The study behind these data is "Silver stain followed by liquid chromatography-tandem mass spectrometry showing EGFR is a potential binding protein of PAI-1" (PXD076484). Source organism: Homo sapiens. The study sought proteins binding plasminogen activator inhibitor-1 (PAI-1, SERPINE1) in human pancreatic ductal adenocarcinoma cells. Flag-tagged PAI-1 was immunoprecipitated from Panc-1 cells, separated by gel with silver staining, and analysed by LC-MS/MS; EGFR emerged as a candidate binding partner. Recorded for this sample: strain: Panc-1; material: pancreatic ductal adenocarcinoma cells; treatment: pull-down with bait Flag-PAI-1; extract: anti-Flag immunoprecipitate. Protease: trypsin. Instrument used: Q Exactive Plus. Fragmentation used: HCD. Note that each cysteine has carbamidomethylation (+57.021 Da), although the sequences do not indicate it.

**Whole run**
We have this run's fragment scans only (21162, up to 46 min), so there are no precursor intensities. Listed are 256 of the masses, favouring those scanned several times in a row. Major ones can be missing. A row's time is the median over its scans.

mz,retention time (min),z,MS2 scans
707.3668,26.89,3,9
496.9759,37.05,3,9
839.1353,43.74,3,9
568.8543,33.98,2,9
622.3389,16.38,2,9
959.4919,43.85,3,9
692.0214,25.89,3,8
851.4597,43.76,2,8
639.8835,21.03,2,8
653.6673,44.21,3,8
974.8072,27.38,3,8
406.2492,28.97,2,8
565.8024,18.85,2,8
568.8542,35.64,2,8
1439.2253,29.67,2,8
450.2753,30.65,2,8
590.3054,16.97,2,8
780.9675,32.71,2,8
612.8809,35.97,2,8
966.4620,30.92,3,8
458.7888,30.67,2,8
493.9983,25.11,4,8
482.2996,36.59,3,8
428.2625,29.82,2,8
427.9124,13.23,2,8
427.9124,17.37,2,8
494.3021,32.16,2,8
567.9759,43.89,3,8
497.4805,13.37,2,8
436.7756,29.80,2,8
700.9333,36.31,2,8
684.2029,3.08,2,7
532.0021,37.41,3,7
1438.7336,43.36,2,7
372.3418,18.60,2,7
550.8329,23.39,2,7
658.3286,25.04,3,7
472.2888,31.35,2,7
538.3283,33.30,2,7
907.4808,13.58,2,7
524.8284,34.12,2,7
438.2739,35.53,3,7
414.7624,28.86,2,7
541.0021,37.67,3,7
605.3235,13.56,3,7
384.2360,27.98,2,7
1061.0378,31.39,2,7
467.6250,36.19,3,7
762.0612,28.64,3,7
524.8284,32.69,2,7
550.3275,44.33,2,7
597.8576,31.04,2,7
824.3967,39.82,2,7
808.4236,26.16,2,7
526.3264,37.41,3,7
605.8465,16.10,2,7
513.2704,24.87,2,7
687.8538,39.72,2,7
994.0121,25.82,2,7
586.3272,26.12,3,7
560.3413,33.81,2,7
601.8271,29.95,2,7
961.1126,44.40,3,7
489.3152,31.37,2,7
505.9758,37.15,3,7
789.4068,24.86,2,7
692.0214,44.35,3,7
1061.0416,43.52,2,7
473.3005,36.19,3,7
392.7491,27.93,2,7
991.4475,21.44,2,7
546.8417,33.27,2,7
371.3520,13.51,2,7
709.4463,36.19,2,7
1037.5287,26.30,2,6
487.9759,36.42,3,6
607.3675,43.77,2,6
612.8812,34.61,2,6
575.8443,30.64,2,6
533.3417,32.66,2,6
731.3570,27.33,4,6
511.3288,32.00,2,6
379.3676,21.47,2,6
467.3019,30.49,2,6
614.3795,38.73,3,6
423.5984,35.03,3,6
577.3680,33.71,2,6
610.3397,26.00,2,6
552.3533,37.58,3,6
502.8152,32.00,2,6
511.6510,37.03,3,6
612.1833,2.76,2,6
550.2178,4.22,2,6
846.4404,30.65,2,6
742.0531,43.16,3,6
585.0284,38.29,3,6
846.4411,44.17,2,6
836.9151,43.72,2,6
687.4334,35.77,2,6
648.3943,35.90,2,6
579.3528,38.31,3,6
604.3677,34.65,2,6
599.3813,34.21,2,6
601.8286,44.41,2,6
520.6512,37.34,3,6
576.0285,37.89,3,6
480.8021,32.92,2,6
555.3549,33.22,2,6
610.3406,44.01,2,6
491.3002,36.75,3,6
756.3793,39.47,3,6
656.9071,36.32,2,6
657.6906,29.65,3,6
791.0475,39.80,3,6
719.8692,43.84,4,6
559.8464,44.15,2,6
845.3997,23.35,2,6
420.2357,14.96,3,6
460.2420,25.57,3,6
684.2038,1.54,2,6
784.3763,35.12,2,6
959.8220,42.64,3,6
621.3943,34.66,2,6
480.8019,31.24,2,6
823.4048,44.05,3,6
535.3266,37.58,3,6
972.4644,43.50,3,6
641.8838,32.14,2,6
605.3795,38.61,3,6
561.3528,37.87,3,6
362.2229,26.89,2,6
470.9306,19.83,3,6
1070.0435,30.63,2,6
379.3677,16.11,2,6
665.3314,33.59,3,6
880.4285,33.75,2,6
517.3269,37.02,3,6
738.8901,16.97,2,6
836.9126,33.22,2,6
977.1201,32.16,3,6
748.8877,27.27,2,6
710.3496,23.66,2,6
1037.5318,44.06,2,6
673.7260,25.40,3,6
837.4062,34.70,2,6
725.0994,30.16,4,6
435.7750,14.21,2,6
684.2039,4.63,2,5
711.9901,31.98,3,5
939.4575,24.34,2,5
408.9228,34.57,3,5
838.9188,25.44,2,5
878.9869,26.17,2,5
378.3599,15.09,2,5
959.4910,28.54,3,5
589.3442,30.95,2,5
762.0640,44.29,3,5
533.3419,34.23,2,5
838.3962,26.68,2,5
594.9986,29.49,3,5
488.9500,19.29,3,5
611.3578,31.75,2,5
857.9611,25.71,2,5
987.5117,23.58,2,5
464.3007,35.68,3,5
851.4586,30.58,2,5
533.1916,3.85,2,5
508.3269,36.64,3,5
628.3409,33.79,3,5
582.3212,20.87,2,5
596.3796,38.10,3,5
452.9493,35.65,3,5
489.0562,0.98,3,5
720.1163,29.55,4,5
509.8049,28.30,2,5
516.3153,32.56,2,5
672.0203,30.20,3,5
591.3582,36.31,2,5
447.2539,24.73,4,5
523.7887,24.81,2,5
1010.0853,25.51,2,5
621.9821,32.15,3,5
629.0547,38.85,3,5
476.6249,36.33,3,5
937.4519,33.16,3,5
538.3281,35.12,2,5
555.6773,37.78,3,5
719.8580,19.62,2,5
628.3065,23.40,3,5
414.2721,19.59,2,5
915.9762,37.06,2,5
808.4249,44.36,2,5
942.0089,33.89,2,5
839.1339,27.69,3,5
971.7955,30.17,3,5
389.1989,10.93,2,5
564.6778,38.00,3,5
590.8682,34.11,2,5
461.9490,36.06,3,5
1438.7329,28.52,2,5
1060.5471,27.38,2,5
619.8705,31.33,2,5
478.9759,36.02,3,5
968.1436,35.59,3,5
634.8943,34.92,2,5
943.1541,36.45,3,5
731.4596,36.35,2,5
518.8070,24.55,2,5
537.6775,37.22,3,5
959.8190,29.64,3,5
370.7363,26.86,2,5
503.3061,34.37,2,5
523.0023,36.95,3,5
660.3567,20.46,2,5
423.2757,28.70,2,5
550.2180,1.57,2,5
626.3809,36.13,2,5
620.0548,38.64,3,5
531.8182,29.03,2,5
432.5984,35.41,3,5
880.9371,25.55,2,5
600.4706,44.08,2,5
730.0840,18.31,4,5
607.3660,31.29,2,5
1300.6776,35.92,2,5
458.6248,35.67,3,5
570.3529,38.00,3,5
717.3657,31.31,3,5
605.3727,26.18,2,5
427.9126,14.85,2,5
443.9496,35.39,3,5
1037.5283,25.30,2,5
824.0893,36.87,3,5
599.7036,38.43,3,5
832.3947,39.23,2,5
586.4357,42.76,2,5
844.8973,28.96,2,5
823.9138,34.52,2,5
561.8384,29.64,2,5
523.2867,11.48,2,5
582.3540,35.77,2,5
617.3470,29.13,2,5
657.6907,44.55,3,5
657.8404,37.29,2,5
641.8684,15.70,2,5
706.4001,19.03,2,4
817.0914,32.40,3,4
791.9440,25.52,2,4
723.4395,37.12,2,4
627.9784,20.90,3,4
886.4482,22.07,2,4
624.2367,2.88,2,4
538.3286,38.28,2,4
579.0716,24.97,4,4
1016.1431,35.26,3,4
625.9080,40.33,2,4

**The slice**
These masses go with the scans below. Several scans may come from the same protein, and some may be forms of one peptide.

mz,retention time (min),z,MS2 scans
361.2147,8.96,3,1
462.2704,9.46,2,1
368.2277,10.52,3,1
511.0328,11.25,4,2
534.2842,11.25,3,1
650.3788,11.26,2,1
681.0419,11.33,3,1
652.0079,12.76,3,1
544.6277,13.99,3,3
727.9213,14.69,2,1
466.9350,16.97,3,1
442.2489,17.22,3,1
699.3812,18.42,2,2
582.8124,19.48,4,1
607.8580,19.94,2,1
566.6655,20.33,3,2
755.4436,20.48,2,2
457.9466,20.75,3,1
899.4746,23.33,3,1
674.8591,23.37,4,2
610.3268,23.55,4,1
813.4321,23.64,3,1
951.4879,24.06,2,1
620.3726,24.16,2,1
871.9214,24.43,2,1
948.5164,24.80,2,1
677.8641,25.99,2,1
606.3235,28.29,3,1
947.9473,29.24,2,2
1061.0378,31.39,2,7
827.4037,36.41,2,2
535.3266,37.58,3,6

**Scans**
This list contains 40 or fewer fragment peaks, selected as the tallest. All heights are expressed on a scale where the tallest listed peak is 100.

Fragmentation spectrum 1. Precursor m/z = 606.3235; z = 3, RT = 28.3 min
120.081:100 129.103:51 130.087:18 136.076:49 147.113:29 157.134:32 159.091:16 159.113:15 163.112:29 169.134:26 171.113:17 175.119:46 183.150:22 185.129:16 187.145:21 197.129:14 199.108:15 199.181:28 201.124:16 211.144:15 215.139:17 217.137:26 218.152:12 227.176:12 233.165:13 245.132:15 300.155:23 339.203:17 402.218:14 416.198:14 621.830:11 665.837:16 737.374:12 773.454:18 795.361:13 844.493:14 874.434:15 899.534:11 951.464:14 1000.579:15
Fragment annotation:
- 175.119: y1
- 951.464: y8
- 120.081: immonium F
Proposed sequence: SDVPIQLLSATNQFQR
Match confidence: 60%
Other candidates: none
Protein: Rho guanine nucleotide exchange factor 18 (ARHGEF18, Q6ZSZ5), if the peptide is right

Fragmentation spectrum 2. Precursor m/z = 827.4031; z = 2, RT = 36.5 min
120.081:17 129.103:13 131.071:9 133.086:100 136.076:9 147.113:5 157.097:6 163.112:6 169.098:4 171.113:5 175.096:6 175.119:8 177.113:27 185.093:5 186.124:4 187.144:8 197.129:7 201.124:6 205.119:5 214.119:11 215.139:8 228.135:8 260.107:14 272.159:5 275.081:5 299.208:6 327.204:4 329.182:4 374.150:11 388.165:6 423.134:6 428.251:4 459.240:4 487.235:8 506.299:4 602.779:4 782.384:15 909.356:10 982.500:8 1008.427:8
Fragment annotation:
- 205.119: y2
- 260.107: b2
- 374.150: b3
- 487.235: b4
- 909.356: b7
- 1008.427: b8
- 459.240: a4
- 120.081: immonium F
Proposed sequence: VCNICFDVLTLGGVS
Match confidence: 90%
Other candidates: none
Protein: Rabankyrin-5 (ANKFY1, Q9P2R3)

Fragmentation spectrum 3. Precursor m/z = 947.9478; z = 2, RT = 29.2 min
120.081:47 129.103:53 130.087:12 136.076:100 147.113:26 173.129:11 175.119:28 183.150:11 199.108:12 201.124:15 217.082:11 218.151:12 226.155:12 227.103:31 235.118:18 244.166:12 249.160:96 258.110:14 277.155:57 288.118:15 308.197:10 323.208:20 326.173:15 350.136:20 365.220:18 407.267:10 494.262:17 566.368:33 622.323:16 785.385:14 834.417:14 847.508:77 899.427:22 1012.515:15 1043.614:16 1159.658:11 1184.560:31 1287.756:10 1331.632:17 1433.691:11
Fragment annotation:
- 147.113: y1
- 218.151: y2
- 365.220: y3
- 494.262: y4
- 622.323: y5
- 785.385: y6
- 899.427: y7
- 1012.515: y8
- 1184.560: y10
- 1331.632: y11
- 277.155: b2
- 129.103: y1-H2O
- 130.087: y1-NH3
- 201.124: y2-NH3
- 249.160: a2
- 217.082: int DT
- 258.110: int QE
- 288.118: int ADT
- 350.136: int YAD
- 120.081: immonium F
- 136.076: immonium Y
Proposed sequence: IYADTFGDINYQEFAK
Match confidence: 99%
Other candidates: none
Protein: 116 kDa U5 small nuclear ribonucleoprotein component (EFTUD2, Q15029)

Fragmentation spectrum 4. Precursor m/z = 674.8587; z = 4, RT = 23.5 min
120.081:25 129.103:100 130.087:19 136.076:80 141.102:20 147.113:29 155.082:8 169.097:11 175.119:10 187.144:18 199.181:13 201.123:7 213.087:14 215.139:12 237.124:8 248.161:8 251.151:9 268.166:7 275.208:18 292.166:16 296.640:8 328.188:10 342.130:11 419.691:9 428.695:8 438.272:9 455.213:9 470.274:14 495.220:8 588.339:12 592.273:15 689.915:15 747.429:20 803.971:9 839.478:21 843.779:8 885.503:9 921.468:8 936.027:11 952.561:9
Fragment annotation:
- 147.113: y1
- 275.208: y2
- 438.272: y3
- 689.915: y12++
- 747.429: y13++
- 803.971: y14++
- 885.503: y15++
- 936.027: y16++
- 169.097: b2
- 129.103: y1-H2O
- 130.087: y1-NH3
- 455.213: b8-H2O++
- 141.102: a2
- 213.087: int PD
- 251.151: int LH
- 292.166: int YK
- 342.130: int PDE
- 495.220: int DELH
- 592.273: int PDELH
- 120.081: immonium F
- 136.076: immonium Y
Proposed sequence: APDELHYTYLDTFGRPVIVAYKK
Match confidence: 90%
Other candidates: none
Protein: Dolichyl-diphosphooligosaccharide--protein glycosyltransferase subunit 1 (RPN1, P04843)

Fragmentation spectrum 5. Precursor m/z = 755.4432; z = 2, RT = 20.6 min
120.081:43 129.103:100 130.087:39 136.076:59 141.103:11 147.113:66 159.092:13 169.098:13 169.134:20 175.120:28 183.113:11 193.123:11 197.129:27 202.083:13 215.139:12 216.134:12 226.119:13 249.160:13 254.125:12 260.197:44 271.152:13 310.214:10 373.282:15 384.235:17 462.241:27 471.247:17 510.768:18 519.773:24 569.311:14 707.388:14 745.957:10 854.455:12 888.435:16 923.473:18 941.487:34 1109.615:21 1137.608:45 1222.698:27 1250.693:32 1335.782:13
Fragment annotation:
- 147.113: y1
- 260.197: y2
- 373.282: y3
- 271.152: b2
- 384.235: b3
- 707.388: b6
- 854.455: b7
- 941.487: b8
- 471.247: b8++
- 519.773: b9++
- 1137.608: b10
- 569.311: b10++
- 1250.693: b11
- 129.103: y1-H2O
- 130.087: y1-NH3
- 254.125: b2-NH3
- 923.473: b8-H2O
- 462.241: b8-H2O++
- 510.768: b9-H2O++
- 1109.615: a10
- 1222.698: a11
- 169.134: int PV-CO
- 197.129: int PV
- 310.214: int PVI
- 120.081: immonium F
Proposed sequence: NRLPPEFSPVIIK
Match confidence: 99%
Other candidates: none
Protein: Constitutive coactivator of PPAR-gamma-like protein 1 (FAM120A, Q9NZB2)

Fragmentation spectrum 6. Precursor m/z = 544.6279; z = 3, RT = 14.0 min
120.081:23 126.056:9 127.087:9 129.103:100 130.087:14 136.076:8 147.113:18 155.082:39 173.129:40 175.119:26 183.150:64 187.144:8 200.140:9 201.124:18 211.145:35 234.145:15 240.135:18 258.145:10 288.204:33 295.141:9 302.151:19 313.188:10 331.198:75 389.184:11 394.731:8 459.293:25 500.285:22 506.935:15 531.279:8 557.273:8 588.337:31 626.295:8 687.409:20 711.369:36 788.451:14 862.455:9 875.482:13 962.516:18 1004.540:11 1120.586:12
Fragment annotation:
- 147.113: y1
- 234.145: y2
- 331.198: y3
- 459.293: y4
- 588.337: y5
- 687.409: y6
- 788.451: y7
- 394.731: y7++
- 875.482: y8
- 962.516: y9
- 1120.586: y11
- 711.369: y14++
- 506.935: y15+++
- 211.145: b2
- 129.103: y1-H2O
- 130.087: y1-NH3
- 313.188: y3-H2O
- 183.150: a2
- 127.087: int PG-CO
- 155.082: int PG
- 173.129: int TV-CO
- 201.124: int TV
- 240.135: int EK-H2O
- 258.145: int EK
- 302.151: int PGF
- 389.184: int PGFS
- 557.273: int PPGFSA
- 120.081: immonium F
Proposed sequence: LPPGFSASSTVEKPSK
Match confidence: 99%
Other candidates: none
Protein: Nuclear pore complex protein Nup155 (NUP155, O75694)

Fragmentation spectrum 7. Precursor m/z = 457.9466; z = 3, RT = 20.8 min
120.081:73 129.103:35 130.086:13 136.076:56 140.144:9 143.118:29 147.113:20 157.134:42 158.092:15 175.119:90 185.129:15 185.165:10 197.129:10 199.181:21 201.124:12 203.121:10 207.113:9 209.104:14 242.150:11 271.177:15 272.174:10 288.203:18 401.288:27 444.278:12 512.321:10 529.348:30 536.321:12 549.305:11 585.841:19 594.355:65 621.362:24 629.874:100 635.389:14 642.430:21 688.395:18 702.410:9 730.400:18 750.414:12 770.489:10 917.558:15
Fragment annotation:
- 175.119: y1
- 288.203: y2
- 401.288: y3
- 529.348: y4
- 642.430: y5
- 770.489: y6
- 917.558: y7
- 594.355: y9++
- 629.874: y10++
- 185.129: b2
- 730.400: b6
- 158.092: y1-NH3
- 512.321: y4-NH3
- 585.841: y9-NH3++
- 621.362: y10-NH3++
- 157.134: a2
- 271.177: a3
- 702.410: a6
- 242.150: int QL
- 120.081: immonium F
Proposed sequence: LANRFQLQLLR
Match confidence: 99%
Other candidates: none
Protein: Rabankyrin-5 (ANKFY1, Q9P2R3)

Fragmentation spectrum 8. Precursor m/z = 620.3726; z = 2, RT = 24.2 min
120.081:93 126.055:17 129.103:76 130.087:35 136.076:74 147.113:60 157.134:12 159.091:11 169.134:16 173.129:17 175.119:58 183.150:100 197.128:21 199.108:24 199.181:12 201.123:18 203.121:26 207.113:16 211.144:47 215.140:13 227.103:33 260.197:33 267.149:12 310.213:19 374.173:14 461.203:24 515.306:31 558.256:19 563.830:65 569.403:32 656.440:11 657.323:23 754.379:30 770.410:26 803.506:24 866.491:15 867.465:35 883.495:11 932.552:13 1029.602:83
Compared with scan 5, this peptide measures about 270.14 Da lighter. Shared peaks include that scan's y1 and y2. Moved by the same mass: scan 5's b10 to 867.465 (b8 here).
Fragment annotation:
- 147.113: y1
- 260.197: y2
- 569.403: y5
- 656.440: y6
- 803.506: y7
- 932.552: y8
- 1029.602: y9
- 515.306: y9++
- 563.830: y10++
- 211.144: b2
- 867.465: b8
- 129.103: y1-H2O
- 130.087: y1-NH3
- 183.150: a2
- 169.134: int PV-CO
- 197.128: int PV
- 199.108: int PE-CO
- 227.103: int PE
- 310.213: int PVI
- 374.173: int PEF
- 461.203: int PEFS
- 558.256: int PPEFS
- 657.323: int PEFSPV
- 120.081: immonium F
Proposed sequence: LPPEFSPVIIK
Match confidence: 99%
Other candidates: none
Protein: Constitutive coactivator of PPAR-gamma-like protein 1 (FAM120A, Q9NZB2)

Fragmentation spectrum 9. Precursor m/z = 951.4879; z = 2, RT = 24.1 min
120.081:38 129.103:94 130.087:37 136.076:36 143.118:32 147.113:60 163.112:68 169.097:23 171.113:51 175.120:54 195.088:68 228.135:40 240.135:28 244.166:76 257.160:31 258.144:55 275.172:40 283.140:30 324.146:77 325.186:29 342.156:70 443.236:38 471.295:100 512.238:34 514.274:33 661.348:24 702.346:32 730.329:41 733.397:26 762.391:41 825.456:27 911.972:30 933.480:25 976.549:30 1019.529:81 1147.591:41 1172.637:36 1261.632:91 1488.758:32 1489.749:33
Fragment annotation:
- 147.113: y1
- 275.172: y2
- 471.295: y4
- 733.397: y6
- 1172.637: y11
- 195.088: b2
- 342.156: b3
- 730.329: b6
- 129.103: y1-H2O
- 130.087: y1-NH3
- 257.160: y2-H2O
- 258.144: y2-NH3
- 324.146: b3-H2O
- 325.186: int PVQ
- 120.081: immonium F
- 136.076: immonium Y
Proposed sequence: HGFPYQPSALAFDPVQK
Match confidence: 90%
Other candidates: none
Protein: Syntaxin-binding protein 5 (STXBP5, Q5T5C0)

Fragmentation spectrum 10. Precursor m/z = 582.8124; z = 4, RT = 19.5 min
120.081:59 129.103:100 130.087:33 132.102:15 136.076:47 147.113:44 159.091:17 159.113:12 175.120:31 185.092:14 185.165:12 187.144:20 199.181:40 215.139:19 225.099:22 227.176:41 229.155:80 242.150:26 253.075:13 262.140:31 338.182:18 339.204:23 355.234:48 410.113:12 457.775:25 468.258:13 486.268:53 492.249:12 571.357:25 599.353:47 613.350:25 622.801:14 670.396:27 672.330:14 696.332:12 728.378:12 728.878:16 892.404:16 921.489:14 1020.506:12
Fragment annotation:
- 147.113: y1
- 262.140: y2
- 492.249: y4
- 892.404: y8
- 1020.506: y9
- 622.801: y11++
- 672.330: y12++
- 728.878: y13++
- 486.268: b4
- 599.353: b5
- 129.103: y1-H2O
- 130.087: y1-NH3
- 468.258: b4-H2O
- 571.357: a5
Proposed sequence: RLESIATTLVSHKADVDMVDK
Match confidence: 99%
Other candidates: none
Protein: Rabankyrin-5 (ANKFY1, Q9P2R3)

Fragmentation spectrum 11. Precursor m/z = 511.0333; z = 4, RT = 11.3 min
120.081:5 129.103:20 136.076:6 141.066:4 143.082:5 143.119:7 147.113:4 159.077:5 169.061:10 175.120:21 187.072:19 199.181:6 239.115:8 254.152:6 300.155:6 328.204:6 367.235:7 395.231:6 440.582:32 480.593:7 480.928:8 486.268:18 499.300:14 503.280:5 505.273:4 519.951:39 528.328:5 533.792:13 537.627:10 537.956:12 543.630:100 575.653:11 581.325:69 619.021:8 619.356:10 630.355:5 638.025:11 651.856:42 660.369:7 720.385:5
Fragment annotation:
- 175.120: y1
- 499.300: y5
- 328.204: y6++
- 533.792: y10++
- 660.369: y12++
- 440.582: y12+++
- 486.268: y13+++
- 519.951: y14+++
- 543.630: y15+++
- 581.325: y16+++
- 619.021: y17+++
- 638.025: y18+++
- 187.072: b2
- 300.155: b3
- 651.856: y12-NH3++
- 720.385: y13-NH3++
- 169.061: b2-H2O
- 395.231: b4-H2O
- 159.077: a2
- 239.115: int TH
- 254.152: int PGV
- 619.356: y17+++ isotope
Proposed sequence: EGLLATHPRPGQERPGVAR
Match confidence: 99%
Other candidates: none
Protein: Microtubule-associated protein 1S (MAP1S, Q66K74)

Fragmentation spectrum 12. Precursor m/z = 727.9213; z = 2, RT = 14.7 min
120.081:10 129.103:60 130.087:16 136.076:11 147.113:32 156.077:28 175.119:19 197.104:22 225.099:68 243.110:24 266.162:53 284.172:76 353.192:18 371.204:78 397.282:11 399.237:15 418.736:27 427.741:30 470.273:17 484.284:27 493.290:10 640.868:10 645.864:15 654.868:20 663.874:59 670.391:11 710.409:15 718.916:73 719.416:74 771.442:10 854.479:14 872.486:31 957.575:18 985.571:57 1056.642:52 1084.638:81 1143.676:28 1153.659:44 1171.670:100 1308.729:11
Fragment annotation:
- 147.113: y1
- 284.172: y2
- 371.204: y3
- 470.273: y4
- 399.237: b3
- 670.391: b6
- 771.442: b7
- 872.486: b8
- 985.571: b9
- 493.290: b9++
- 1084.638: b10
- 1171.670: b11
- 1308.729: b12
- 654.868: b12++
- 129.103: y1-H2O
- 130.087: y1-NH3
- 266.162: y2-H2O
- 353.192: y3-H2O
- 640.868: y12-H2O++
- 854.479: b8-H2O
- 427.741: b8-H2O++
- 484.284: b9-H2O++
- 1153.659: b11-H2O
- 645.864: b12-H2O++
- 957.575: a9
- 1056.642: a10
- 1143.676: a11
- 718.916: parent-H2O++
- 197.104: int SH-CO
- 225.099: int SH
- 719.416: parent-H2O++ isotope
Proposed sequence: RLESIATTLVSHK
Match confidence: 99%
Other candidates: none
Protein: Rabankyrin-5 (ANKFY1, Q9P2R3)

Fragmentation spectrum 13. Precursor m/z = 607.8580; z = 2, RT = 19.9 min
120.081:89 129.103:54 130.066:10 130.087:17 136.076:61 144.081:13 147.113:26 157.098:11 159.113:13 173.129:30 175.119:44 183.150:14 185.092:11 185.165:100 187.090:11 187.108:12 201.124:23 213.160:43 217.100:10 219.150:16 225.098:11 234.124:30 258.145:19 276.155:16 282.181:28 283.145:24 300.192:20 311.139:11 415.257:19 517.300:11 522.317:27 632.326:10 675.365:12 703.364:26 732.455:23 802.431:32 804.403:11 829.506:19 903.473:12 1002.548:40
Fragment annotation:
- 147.113: y1
- 276.155: y2
- 517.300: y4
- 632.326: y5
- 703.364: y6
- 802.431: y7
- 1002.548: y9
- 213.160: b2
- 300.192: b3
- 129.103: y1-H2O
- 130.087: y1-NH3
- 258.145: y2-H2O
- 282.181: b3-H2O
- 185.165: a2
Proposed sequence: LVSIVADQLEK
Match confidence: 90%
Other candidates: none
Protein: UDP-N-acetylglucosamine--peptide N-acetylglucosaminyltransferase 110 kDa subunit (OGT, O15294)

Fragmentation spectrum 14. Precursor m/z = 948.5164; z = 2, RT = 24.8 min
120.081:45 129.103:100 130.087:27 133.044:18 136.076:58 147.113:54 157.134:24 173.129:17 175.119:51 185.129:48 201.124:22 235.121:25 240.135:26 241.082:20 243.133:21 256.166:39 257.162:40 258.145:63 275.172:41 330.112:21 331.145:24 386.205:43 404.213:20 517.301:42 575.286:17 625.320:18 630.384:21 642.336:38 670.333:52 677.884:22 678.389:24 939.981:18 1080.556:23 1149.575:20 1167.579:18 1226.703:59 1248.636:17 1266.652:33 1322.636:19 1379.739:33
Fragment annotation:
- 147.113: y1
- 275.172: y2
- 404.213: y3
- 517.301: y4
- 630.384: y5
- 1226.703: y11
- 185.129: b2
- 256.166: b3
- 670.333: b6
- 1080.556: b10
- 1167.579: b11
- 1266.652: b12
- 1379.739: b13
- 129.103: y1-H2O
- 130.087: y1-NH3
- 257.162: y2-H2O
- 258.145: y2-NH3
- 386.205: y3-H2O
- 1149.575: b11-H2O
- 575.286: b11-H2O++
- 1248.636: b12-H2O
- 625.320: b12-NH3++
- 157.134: a2
- 642.336: a6
- 235.121: int HP
- 243.133: int LE
- 136.076: immonium Y
Proposed sequence: AIAYNHPDVVSVILEQK
Match confidence: 99%
Other candidates: none
Protein: Rabankyrin-5 (ANKFY1, Q9P2R3)

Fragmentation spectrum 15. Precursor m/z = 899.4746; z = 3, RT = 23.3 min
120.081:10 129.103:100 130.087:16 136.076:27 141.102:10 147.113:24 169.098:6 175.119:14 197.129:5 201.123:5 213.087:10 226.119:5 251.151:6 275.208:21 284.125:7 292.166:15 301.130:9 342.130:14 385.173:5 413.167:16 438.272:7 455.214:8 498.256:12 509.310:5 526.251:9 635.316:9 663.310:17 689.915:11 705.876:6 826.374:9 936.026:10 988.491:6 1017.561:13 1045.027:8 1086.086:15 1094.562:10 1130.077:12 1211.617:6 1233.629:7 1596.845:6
Same neutral mass as scan 4, at another charge and at about the same time. The peaks in common include that scan's b2, y1, y2, y3, y12++ and y16++.
Fragment annotation:
- 147.113: y1
- 275.208: y2
- 438.272: y3
- 509.310: y4
- 689.915: y12++
- 936.026: y16++
- 1017.561: y17++
- 1086.086: y18++
- 169.098: b2
- 284.125: b3
- 413.167: b4
- 526.251: b5
- 663.310: b6
- 826.374: b7
- 988.491: b17++
- 1045.027: b18++
- 1094.562: b19++
- 1130.077: b20++
- 1211.617: b21++
- 129.103: y1-H2O
- 130.087: y1-NH3
- 455.214: b8-H2O++
- 141.102: a2
- 385.173: a4
- 498.256: a5
- 635.316: a6
- 197.129: int PV
- 213.087: int PD
- 251.151: int LH
- 292.166: int YK
- 301.130: int HY
- 342.130: int PDE
- 120.081: immonium F
- 136.076: immonium Y
Proposed sequence: APDELHYTYLDTFGRPVIVAYKK
Match confidence: 98%
Other candidates: none
Protein: Dolichyl-diphosphooligosaccharide--protein glycosyltransferase subunit 1 (RPN1, P04843)

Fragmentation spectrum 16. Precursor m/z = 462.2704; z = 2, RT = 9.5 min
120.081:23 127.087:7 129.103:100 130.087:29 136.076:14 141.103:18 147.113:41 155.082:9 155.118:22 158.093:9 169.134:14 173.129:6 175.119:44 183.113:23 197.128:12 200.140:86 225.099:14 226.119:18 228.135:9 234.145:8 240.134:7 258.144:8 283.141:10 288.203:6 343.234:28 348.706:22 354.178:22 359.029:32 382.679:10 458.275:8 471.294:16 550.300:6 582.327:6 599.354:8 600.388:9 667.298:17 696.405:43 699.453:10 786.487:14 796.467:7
Fragment annotation:
- 147.113: y1
- 343.234: y3
- 471.294: y5
- 599.354: y6
- 696.405: y7
- 348.706: y7++
- 228.135: b2
- 129.103: y1-H2O
- 130.087: y1-NH3
- 582.327: y6-NH3
- 200.140: a2
- 226.119: int GAP
- 283.141: int PQG
- 354.178: int PQGA
- 550.300: int PQGAPV
Proposed sequence: NIPQGAPVK
Match confidence: 99%
Other candidates: none
Protein: NAD(P) transhydrogenase, mitochondrial (NNT, Q13423)

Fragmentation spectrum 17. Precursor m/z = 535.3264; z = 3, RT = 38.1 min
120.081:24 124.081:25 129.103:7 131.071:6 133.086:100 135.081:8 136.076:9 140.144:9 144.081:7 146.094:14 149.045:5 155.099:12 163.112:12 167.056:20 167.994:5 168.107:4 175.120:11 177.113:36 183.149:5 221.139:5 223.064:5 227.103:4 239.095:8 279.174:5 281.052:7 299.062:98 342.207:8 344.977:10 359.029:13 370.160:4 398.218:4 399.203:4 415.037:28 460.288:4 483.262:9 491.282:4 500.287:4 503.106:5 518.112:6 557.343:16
Fragment annotation: -
Proposed sequence: unidentified

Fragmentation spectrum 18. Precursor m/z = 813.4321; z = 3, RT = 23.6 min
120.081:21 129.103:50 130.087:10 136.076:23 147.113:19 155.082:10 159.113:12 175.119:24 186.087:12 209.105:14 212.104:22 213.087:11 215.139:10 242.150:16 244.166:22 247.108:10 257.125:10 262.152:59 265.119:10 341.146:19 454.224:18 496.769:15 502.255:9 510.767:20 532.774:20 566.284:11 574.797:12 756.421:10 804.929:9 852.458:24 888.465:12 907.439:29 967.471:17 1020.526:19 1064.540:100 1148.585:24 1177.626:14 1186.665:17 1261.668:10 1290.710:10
Fragment annotation:
- 175.119: y1
- 262.152: y2
- 852.458: y7
- 1064.540: y9
- 532.774: y9++
- 1177.626: y10
- 1290.710: y11
- 186.087: b2
- 257.125: b3
- 907.439: b9
- 454.224: b9++
- 1020.526: b10
- 510.767: b10++
- 1148.585: b11
- 574.797: b11++
- 1261.668: b12
- 502.255: b10-NH3++
- 566.284: b11-NH3++
- 209.105: int HA
- 213.087: int PD
- 242.150: int LQ
- 120.081: immonium F
Proposed sequence: ANALHATNNLQIIPDFSLKDSR
Match confidence: 99%
Other candidates: none
Protein: Rabankyrin-5 (ANKFY1, Q9P2R3)

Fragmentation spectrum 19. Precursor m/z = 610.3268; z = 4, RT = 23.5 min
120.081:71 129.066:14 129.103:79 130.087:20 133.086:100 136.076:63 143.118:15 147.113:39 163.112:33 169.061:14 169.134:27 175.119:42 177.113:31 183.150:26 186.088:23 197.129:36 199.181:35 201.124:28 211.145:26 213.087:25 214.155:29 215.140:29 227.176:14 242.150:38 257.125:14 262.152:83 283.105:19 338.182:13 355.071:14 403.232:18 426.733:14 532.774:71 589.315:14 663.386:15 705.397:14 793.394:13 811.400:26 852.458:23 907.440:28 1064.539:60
Same neutral mass as scan 18, at another charge and at about the same time. The peaks in common include that scan's b2, b3, b9, y1, y2, y7, y9 and y9++.
Fragment annotation:
- 175.119: y1
- 262.152: y2
- 705.397: y6
- 852.458: y7
- 426.733: y7++
- 1064.539: y9
- 532.774: y9++
- 589.315: y10++
- 186.088: b2
- 257.125: b3
- 793.394: b8
- 907.440: b9
- 169.061: b2-NH3
- 120.081: immonium F
Proposed sequence: ANALHATNNLQIIPDFSLKDSR
Match confidence: 90%
Other candidates: none
Protein: Rabankyrin-5 (ANKFY1, Q9P2R3)

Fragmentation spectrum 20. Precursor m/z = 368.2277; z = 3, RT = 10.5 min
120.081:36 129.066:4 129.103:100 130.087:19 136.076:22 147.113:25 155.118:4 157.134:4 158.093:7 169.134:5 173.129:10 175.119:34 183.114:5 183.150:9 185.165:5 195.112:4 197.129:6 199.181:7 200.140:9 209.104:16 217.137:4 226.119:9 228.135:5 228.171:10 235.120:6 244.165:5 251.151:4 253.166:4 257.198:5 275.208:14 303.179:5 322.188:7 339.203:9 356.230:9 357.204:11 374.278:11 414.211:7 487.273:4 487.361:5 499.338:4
Fragment annotation:
- 147.113: y1
- 275.208: y2
- 374.278: y3
- 487.361: y4
- 356.230: b3
- 487.273: b4
- 129.103: y1-H2O
- 130.087: y1-NH3
- 257.198: y2-H2O
- 226.119: b2-NH3
- 339.203: b3-NH3
Proposed sequence: KNLMEIVKK
Match confidence: 99%
Other candidates: none
Protein: AP-3 complex subunit delta-1 (AP3D1, O14617)

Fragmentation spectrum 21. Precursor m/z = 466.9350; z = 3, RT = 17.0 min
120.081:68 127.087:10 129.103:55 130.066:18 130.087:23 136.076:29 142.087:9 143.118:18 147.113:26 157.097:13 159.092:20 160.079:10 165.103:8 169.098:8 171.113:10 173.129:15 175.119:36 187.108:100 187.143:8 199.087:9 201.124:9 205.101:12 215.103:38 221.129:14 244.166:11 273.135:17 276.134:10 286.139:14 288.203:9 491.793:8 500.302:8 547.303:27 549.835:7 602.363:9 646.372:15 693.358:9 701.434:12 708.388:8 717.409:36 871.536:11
Fragment annotation:
- 147.113: y1
- 871.536: y8
- 500.302: y9++
- 549.835: y10++
- 129.103: y1-H2O
- 130.087: y1-NH3
- 201.124: y2-NH3
- 491.793: y9-NH3++
- 273.135: a2
- 159.092: immonium W
Proposed sequence: NWVQTLRPVSAK
Match confidence: 90%
Other candidates: none
Protein: Tripeptidyl-peptidase 2 (TPP2, P29144)
Apparently also in the isolation window: DVAVMQLR, charge 2, m/z 466.26; its peaks: y1 175.119, b2 215.103, b3 286.139, y2 288.203, y4 547.303, y5 646.372, y6 717.409

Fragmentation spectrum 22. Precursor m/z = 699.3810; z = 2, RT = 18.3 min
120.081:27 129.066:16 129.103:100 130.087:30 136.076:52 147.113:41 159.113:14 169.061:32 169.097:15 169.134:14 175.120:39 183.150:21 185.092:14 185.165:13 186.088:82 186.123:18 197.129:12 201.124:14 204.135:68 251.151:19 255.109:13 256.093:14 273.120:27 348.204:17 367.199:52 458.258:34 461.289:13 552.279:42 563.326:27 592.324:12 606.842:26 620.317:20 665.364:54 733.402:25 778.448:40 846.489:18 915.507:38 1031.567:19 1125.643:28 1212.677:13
Fragment annotation:
- 147.113: y1
- 204.135: y2
- 367.199: y3
- 552.279: y5
- 665.364: y6
- 778.448: y7
- 915.507: y8
- 458.258: y8++
- 1125.643: y10
- 563.326: y10++
- 1212.677: y11
- 606.842: y11++
- 186.088: b2
- 273.120: b3
- 620.317: b6
- 733.402: b7
- 846.489: b8
- 1031.567: b10
- 129.103: y1-H2O
- 130.087: y1-NH3
- 186.123: y2-H2O
- 169.061: b2-NH3
- 255.109: b3-H2O
- 256.093: b3-NH3
- 592.324: a6
- 185.092: int SP
- 251.151: int LH
- 348.204: int PLH
- 461.289: int PLHI
- 136.076: immonium Y
Proposed sequence: GQSPLHILGQYGK
Match confidence: 99%
Other candidates: none
Protein: Rabankyrin-5 (ANKFY1, Q9P2R3)

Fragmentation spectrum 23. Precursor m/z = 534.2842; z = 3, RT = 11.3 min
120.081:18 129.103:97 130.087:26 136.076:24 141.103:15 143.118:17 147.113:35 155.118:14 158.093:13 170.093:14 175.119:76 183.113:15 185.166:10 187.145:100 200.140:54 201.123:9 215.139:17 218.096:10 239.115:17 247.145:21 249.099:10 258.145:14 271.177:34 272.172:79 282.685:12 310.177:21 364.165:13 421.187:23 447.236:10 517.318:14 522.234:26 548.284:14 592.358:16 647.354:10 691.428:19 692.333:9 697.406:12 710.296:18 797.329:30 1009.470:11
Fragment annotation:
- 147.113: y1
- 364.165: y3
- 421.187: y4
- 522.234: y5
- 710.296: y7
- 797.329: y8
- 247.145: b4++
- 592.358: b5
- 691.428: b6
- 129.103: y1-H2O
- 130.087: y1-NH3
- 258.145: int ISG
Proposed sequence: KHQVVVISGMTGCGK
Match confidence: 99%
Other candidates: none
Protein: Putative ATP-dependent RNA helicase DHX57 (DHX57, Q6P158)

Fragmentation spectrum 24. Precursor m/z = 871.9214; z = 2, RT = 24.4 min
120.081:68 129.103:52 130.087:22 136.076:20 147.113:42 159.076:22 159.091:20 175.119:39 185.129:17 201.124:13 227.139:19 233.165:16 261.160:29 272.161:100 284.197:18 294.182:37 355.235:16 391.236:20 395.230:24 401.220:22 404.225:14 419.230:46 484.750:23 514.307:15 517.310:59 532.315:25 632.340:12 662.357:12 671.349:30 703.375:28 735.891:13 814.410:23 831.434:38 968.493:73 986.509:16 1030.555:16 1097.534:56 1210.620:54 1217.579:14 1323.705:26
Fragment annotation:
- 147.113: y1
- 294.182: y2
- 395.230: y3
- 814.410: y14++
- 671.349: b6
- 986.509: b9
- 1217.579: b11
- 129.103: y1-H2O
- 130.087: y1-NH3
- 968.493: b9-H2O
- 484.750: b9-H2O++
- 272.161: int GLT
- 120.081: immonium F
Proposed sequence: DRQGLTPFACAMTFK
Match confidence: 99%
Other candidates: none
Protein: Rabankyrin-5 (ANKFY1, Q9P2R3)

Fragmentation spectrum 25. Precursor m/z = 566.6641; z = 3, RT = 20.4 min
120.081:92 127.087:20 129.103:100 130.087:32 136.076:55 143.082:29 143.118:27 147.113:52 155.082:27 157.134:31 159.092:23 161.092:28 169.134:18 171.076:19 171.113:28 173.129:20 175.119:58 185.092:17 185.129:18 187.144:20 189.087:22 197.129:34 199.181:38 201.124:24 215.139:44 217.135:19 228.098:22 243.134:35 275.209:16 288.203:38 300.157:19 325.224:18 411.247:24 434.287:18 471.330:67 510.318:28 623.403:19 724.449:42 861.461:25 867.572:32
Fragment annotation:
- 147.113: y1
- 275.209: y2
- 471.330: y4
- 867.572: y8
- 434.287: y8++
- 189.087: b2
- 129.103: y1-H2O
- 130.087: y1-NH3
- 171.076: b2-H2O
- 228.098: b3-H2O
- 161.092: a2
- 300.157: int GLE
- 325.224: int PVK
Proposed sequence: STGLELETPSLVPVKK
Match confidence: 90%
Other candidates: none

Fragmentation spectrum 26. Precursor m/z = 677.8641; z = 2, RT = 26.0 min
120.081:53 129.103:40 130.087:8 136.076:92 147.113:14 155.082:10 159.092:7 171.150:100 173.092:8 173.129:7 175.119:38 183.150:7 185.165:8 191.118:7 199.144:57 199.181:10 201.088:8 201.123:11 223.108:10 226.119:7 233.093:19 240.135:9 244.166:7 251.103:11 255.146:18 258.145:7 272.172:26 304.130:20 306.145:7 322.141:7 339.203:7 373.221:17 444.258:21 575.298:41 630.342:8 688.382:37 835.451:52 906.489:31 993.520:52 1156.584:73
Fragment annotation:
- 175.119: y1
- 272.172: y2
- 373.221: y3
- 444.258: y4
- 575.298: y5
- 688.382: y6
- 835.451: y7
- 906.489: y8
- 993.520: y9
- 1156.584: y10
- 199.144: b2
- 255.146: y2-NH3
- 171.150: a2
- 155.082: int AT-H2O
- 173.092: int AT
- 223.108: int YS-CO
- 233.093: int YS-H2O
- 251.103: int YS
- 304.130: int YSA-H2O
- 306.145: int SAF
- 322.141: int YSA
- 120.081: immonium F
- 136.076: immonium Y
Proposed sequence: VVYSAFLMATPR
Match confidence: 99%
Other candidates: none
Protein: 116 kDa U5 small nuclear ribonucleoprotein component (EFTUD2, Q15029)

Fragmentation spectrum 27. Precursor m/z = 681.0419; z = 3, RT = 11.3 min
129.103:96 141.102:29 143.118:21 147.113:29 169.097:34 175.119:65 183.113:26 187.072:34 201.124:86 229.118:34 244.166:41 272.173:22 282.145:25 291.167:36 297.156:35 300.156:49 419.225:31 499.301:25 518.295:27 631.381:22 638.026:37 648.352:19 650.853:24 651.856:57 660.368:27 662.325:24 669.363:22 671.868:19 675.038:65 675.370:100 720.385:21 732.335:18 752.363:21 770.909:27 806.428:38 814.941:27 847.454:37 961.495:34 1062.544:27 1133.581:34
Same neutral mass as scan 11, in a different charge state and at about the same time. Shared peaks include that scan's b2, b3, y1, y5, y12++ and y18+++.
Fragment annotation:
- 175.119: y1
- 499.301: y5
- 660.368: y12++
- 814.941: y15++
- 638.026: y18+++
- 187.072: b2
- 300.156: b3
- 651.856: y12-NH3++
- 720.385: y13-NH3++
- 770.909: y14-NH3++
- 806.428: y15-NH3++
- 282.145: b3-H2O
- 675.038: parent-H2O+++
- 675.370: parent-NH3+++
Proposed sequence: EGLLATHPRPGQERPGVAR
Match confidence: 90%
Other candidates: none
Protein: Microtubule-associated protein 1S (MAP1S, Q66K74)

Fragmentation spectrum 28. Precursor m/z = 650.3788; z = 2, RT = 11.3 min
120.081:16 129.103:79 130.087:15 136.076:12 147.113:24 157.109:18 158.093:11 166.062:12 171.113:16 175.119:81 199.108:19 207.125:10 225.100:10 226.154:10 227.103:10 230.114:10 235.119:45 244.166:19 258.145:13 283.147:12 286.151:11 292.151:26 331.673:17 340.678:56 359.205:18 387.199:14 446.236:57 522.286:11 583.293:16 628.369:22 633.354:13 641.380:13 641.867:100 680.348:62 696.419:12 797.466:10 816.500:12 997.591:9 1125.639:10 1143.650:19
Fragment annotation:
- 175.119: y1
- 816.500: y7
- 1143.650: y10
- 696.419: b6
- 797.466: b7
- 997.591: b9
- 1125.639: b10
- 157.109: y1-H2O
- 158.093: y1-NH3
- 286.151: y2-NH3
- 387.199: y3-NH3
- 641.380: parent-H2O++
- 641.867: parent-NH3++
Proposed sequence: RNNVVITVTQR
Match confidence: 99%
Other candidates: none
Protein: CD109 antigen (CD109, Q6YHK3)

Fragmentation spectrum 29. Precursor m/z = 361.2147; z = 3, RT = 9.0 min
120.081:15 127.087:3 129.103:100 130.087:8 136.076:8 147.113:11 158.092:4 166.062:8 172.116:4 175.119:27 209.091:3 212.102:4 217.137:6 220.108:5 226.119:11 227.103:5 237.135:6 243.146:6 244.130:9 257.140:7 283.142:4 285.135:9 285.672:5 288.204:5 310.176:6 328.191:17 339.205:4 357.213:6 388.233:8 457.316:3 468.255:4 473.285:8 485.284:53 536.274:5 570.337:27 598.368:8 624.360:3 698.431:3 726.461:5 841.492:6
Fragment annotation:
- 175.119: y1
- 288.204: y2
- 473.285: y4
- 570.337: y5
- 285.672: y5++
- 698.431: y6
- 328.191: y8+++
- 237.135: b2
- 158.092: y1-NH3
- 283.142: int PGQ
- 120.081: immonium F
Proposed sequence: VHFKPGQIR
Match confidence: 99%
Other candidates: none
Protein: Tripeptidyl-peptidase 2 (TPP2, P29144)

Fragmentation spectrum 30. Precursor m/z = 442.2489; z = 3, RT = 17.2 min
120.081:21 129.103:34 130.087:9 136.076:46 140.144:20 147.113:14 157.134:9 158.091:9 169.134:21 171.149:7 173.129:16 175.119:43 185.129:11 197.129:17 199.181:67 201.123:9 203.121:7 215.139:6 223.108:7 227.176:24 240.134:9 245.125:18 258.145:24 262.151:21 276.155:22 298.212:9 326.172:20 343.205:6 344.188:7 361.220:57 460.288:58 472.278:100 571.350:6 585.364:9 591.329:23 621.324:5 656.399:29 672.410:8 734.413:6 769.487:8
Fragment annotation:
- 175.119: y1
- 262.151: y2
- 361.220: y3
- 460.288: y4
- 591.329: y5
- 571.350: b5
- 734.413: b6
- 158.091: y1-NH3
- 245.125: y2-NH3
- 343.205: y3-H2O
- 136.076: immonium Y
Proposed sequence: LKELSYMVVSR
Match confidence: 98%
Other candidates: none
Protein: CD109 antigen (CD109, Q6YHK3)
Apparently also in the isolation window: LLAIPVEK, charge 2, m/z 441.79; its peaks: y1 147.113, b2 227.176, y2 276.155, b3 298.212, y4 472.278, y5 585.364, y6 656.399, y7 769.487

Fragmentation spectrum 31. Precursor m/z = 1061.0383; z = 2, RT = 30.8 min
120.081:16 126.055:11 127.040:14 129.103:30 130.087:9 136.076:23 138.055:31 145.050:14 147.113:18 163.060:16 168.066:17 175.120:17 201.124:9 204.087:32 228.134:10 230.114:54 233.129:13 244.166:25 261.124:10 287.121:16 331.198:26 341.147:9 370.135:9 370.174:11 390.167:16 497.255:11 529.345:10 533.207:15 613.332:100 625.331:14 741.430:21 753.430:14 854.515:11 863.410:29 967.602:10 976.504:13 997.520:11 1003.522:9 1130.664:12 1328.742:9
Fragment annotation:
- 287.121: y2
- 497.255: y4
- 976.504: y8
- 341.147: b4-H2O
Proposed sequence: EAASLTSLADSVHLQTPLHM
Match confidence: 60%
Other candidates: none
Protein: Rabankyrin-5 (ANKFY1, Q9P2R3), if the peptide is right

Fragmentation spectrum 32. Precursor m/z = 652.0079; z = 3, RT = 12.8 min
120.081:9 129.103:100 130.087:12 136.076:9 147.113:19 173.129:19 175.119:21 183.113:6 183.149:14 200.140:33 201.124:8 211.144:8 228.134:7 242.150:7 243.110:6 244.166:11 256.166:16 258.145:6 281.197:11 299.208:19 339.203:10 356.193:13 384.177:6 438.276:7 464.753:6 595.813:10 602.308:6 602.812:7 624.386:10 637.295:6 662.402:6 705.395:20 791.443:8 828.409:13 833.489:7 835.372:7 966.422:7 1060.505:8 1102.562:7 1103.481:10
Fragment annotation:
- 147.113: y1
- 966.422: y8
- 1103.481: y9
- 828.409: y14++
- 200.140: b2
- 299.208: b3
- 129.103: y1-H2O
- 130.087: y1-NH3
- 258.145: y2-H2O
- 183.113: b2-NH3
- 281.197: b3-H2O
- 339.203: int PLQ
Proposed sequence: AKVPLQTLHMTSENQEK
Match confidence: 90%
Other candidates: none
Protein: Putative ATP-dependent RNA helicase DHX57 (DHX57, Q6P158)

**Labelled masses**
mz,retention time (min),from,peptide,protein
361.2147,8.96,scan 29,VHFKPGQIR,TPP2
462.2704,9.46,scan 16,NIPQGAPVK,NNT
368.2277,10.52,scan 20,KNLMEIVKK,AP3D1
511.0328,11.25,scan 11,EGLLATHPRPGQERPGVAR,MAP1S
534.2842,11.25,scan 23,KHQVVVISGMTGCGK,DHX57
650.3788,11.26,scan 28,RNNVVITVTQR,CD109
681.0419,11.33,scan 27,EGLLATHPRPGQERPGVAR,MAP1S
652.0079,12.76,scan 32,AKVPLQTLHMTSENQEK,DHX57
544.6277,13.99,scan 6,LPPGFSASSTVEKPSK,NUP155
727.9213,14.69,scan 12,RLESIATTLVSHK,ANKFY1
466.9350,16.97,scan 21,NWVQTLRPVSAK,TPP2
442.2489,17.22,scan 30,LKELSYMVVSR,CD109
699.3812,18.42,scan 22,GQSPLHILGQYGK,ANKFY1
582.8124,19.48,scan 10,RLESIATTLVSHKADVDMVDK,ANKFY1
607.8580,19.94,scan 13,LVSIVADQLEK,OGT
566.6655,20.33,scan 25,STGLELETPSLVPVKK,-
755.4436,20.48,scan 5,NRLPPEFSPVIIK,FAM120A
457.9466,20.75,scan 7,LANRFQLQLLR,ANKFY1
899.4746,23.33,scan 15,APDELHYTYLDTFGRPVIVAYKK,RPN1
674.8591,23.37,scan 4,APDELHYTYLDTFGRPVIVAYKK,RPN1
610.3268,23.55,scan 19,ANALHATNNLQIIPDFSLKDSR,ANKFY1
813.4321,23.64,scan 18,ANALHATNNLQIIPDFSLKDSR,ANKFY1
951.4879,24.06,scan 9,HGFPYQPSALAFDPVQK,STXBP5
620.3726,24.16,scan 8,LPPEFSPVIIK,FAM120A
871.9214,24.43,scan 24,DRQGLTPFACAMTFK,ANKFY1
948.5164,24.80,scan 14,AIAYNHPDVVSVILEQK,ANKFY1
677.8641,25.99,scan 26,VVYSAFLMATPR,EFTUD2
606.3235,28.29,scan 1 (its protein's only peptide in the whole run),SDVPIQLLSATNQFQR (uncertain),"ARHGEF18, if the peptide is right (rests on one peptide)"
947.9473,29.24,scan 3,IYADTFGDINYQEFAK,EFTUD2
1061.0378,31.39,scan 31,EAASLTSLADSVHLQTPLHM (uncertain),"ANKFY1, if the peptide is right"
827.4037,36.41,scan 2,VCNICFDVLTLGGVS,ANKFY1
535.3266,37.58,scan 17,"probably a PEG-type polymer or detergent, one of a series with steps of C2H4O",-

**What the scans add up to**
- Scans 2, 7, 10, 12, 14, 18, 19, 22 and 24: 8 peptides of Rabankyrin-5 (ANKFY1, Q9P2R3). These scans cover residues 141-151, 267-287, 550-588, 834-848, 1006-1018 and 1155-1169 of its 1169 residues. Scan 31 may belong here too.
- Scans 3 and 26: 2 peptides of 116 kDa U5 small nuclear ribonucleoprotein component (EFTUD2, Q15029). These scans cover residues 326-341 and 815-826 of its 972 residues.
- Scans 5 and 8: 2 peptides of Constitutive coactivator of PPAR-gamma-like protein 1 (FAM120A, Q9NZB2). These scans cover residues 631-643 of its 1118 residues.
- Scans 21 and 29: 2 peptides of Tripeptidyl-peptidase 2 (TPP2, P29144). These scans cover residues 652-660 and 792-803 of its 1249 residues.
- Scans 23 and 32: 2 peptides of Putative ATP-dependent RNA helicase DHX57 (DHX57, Q6P158). These scans cover residues 94-110 and 559-573 of its 1386 residues.
- Scans 28 and 30: 2 peptides of CD109 antigen (CD109, Q6YHK3). These scans cover residues 386-396 and 493-503 of its 1445 residues.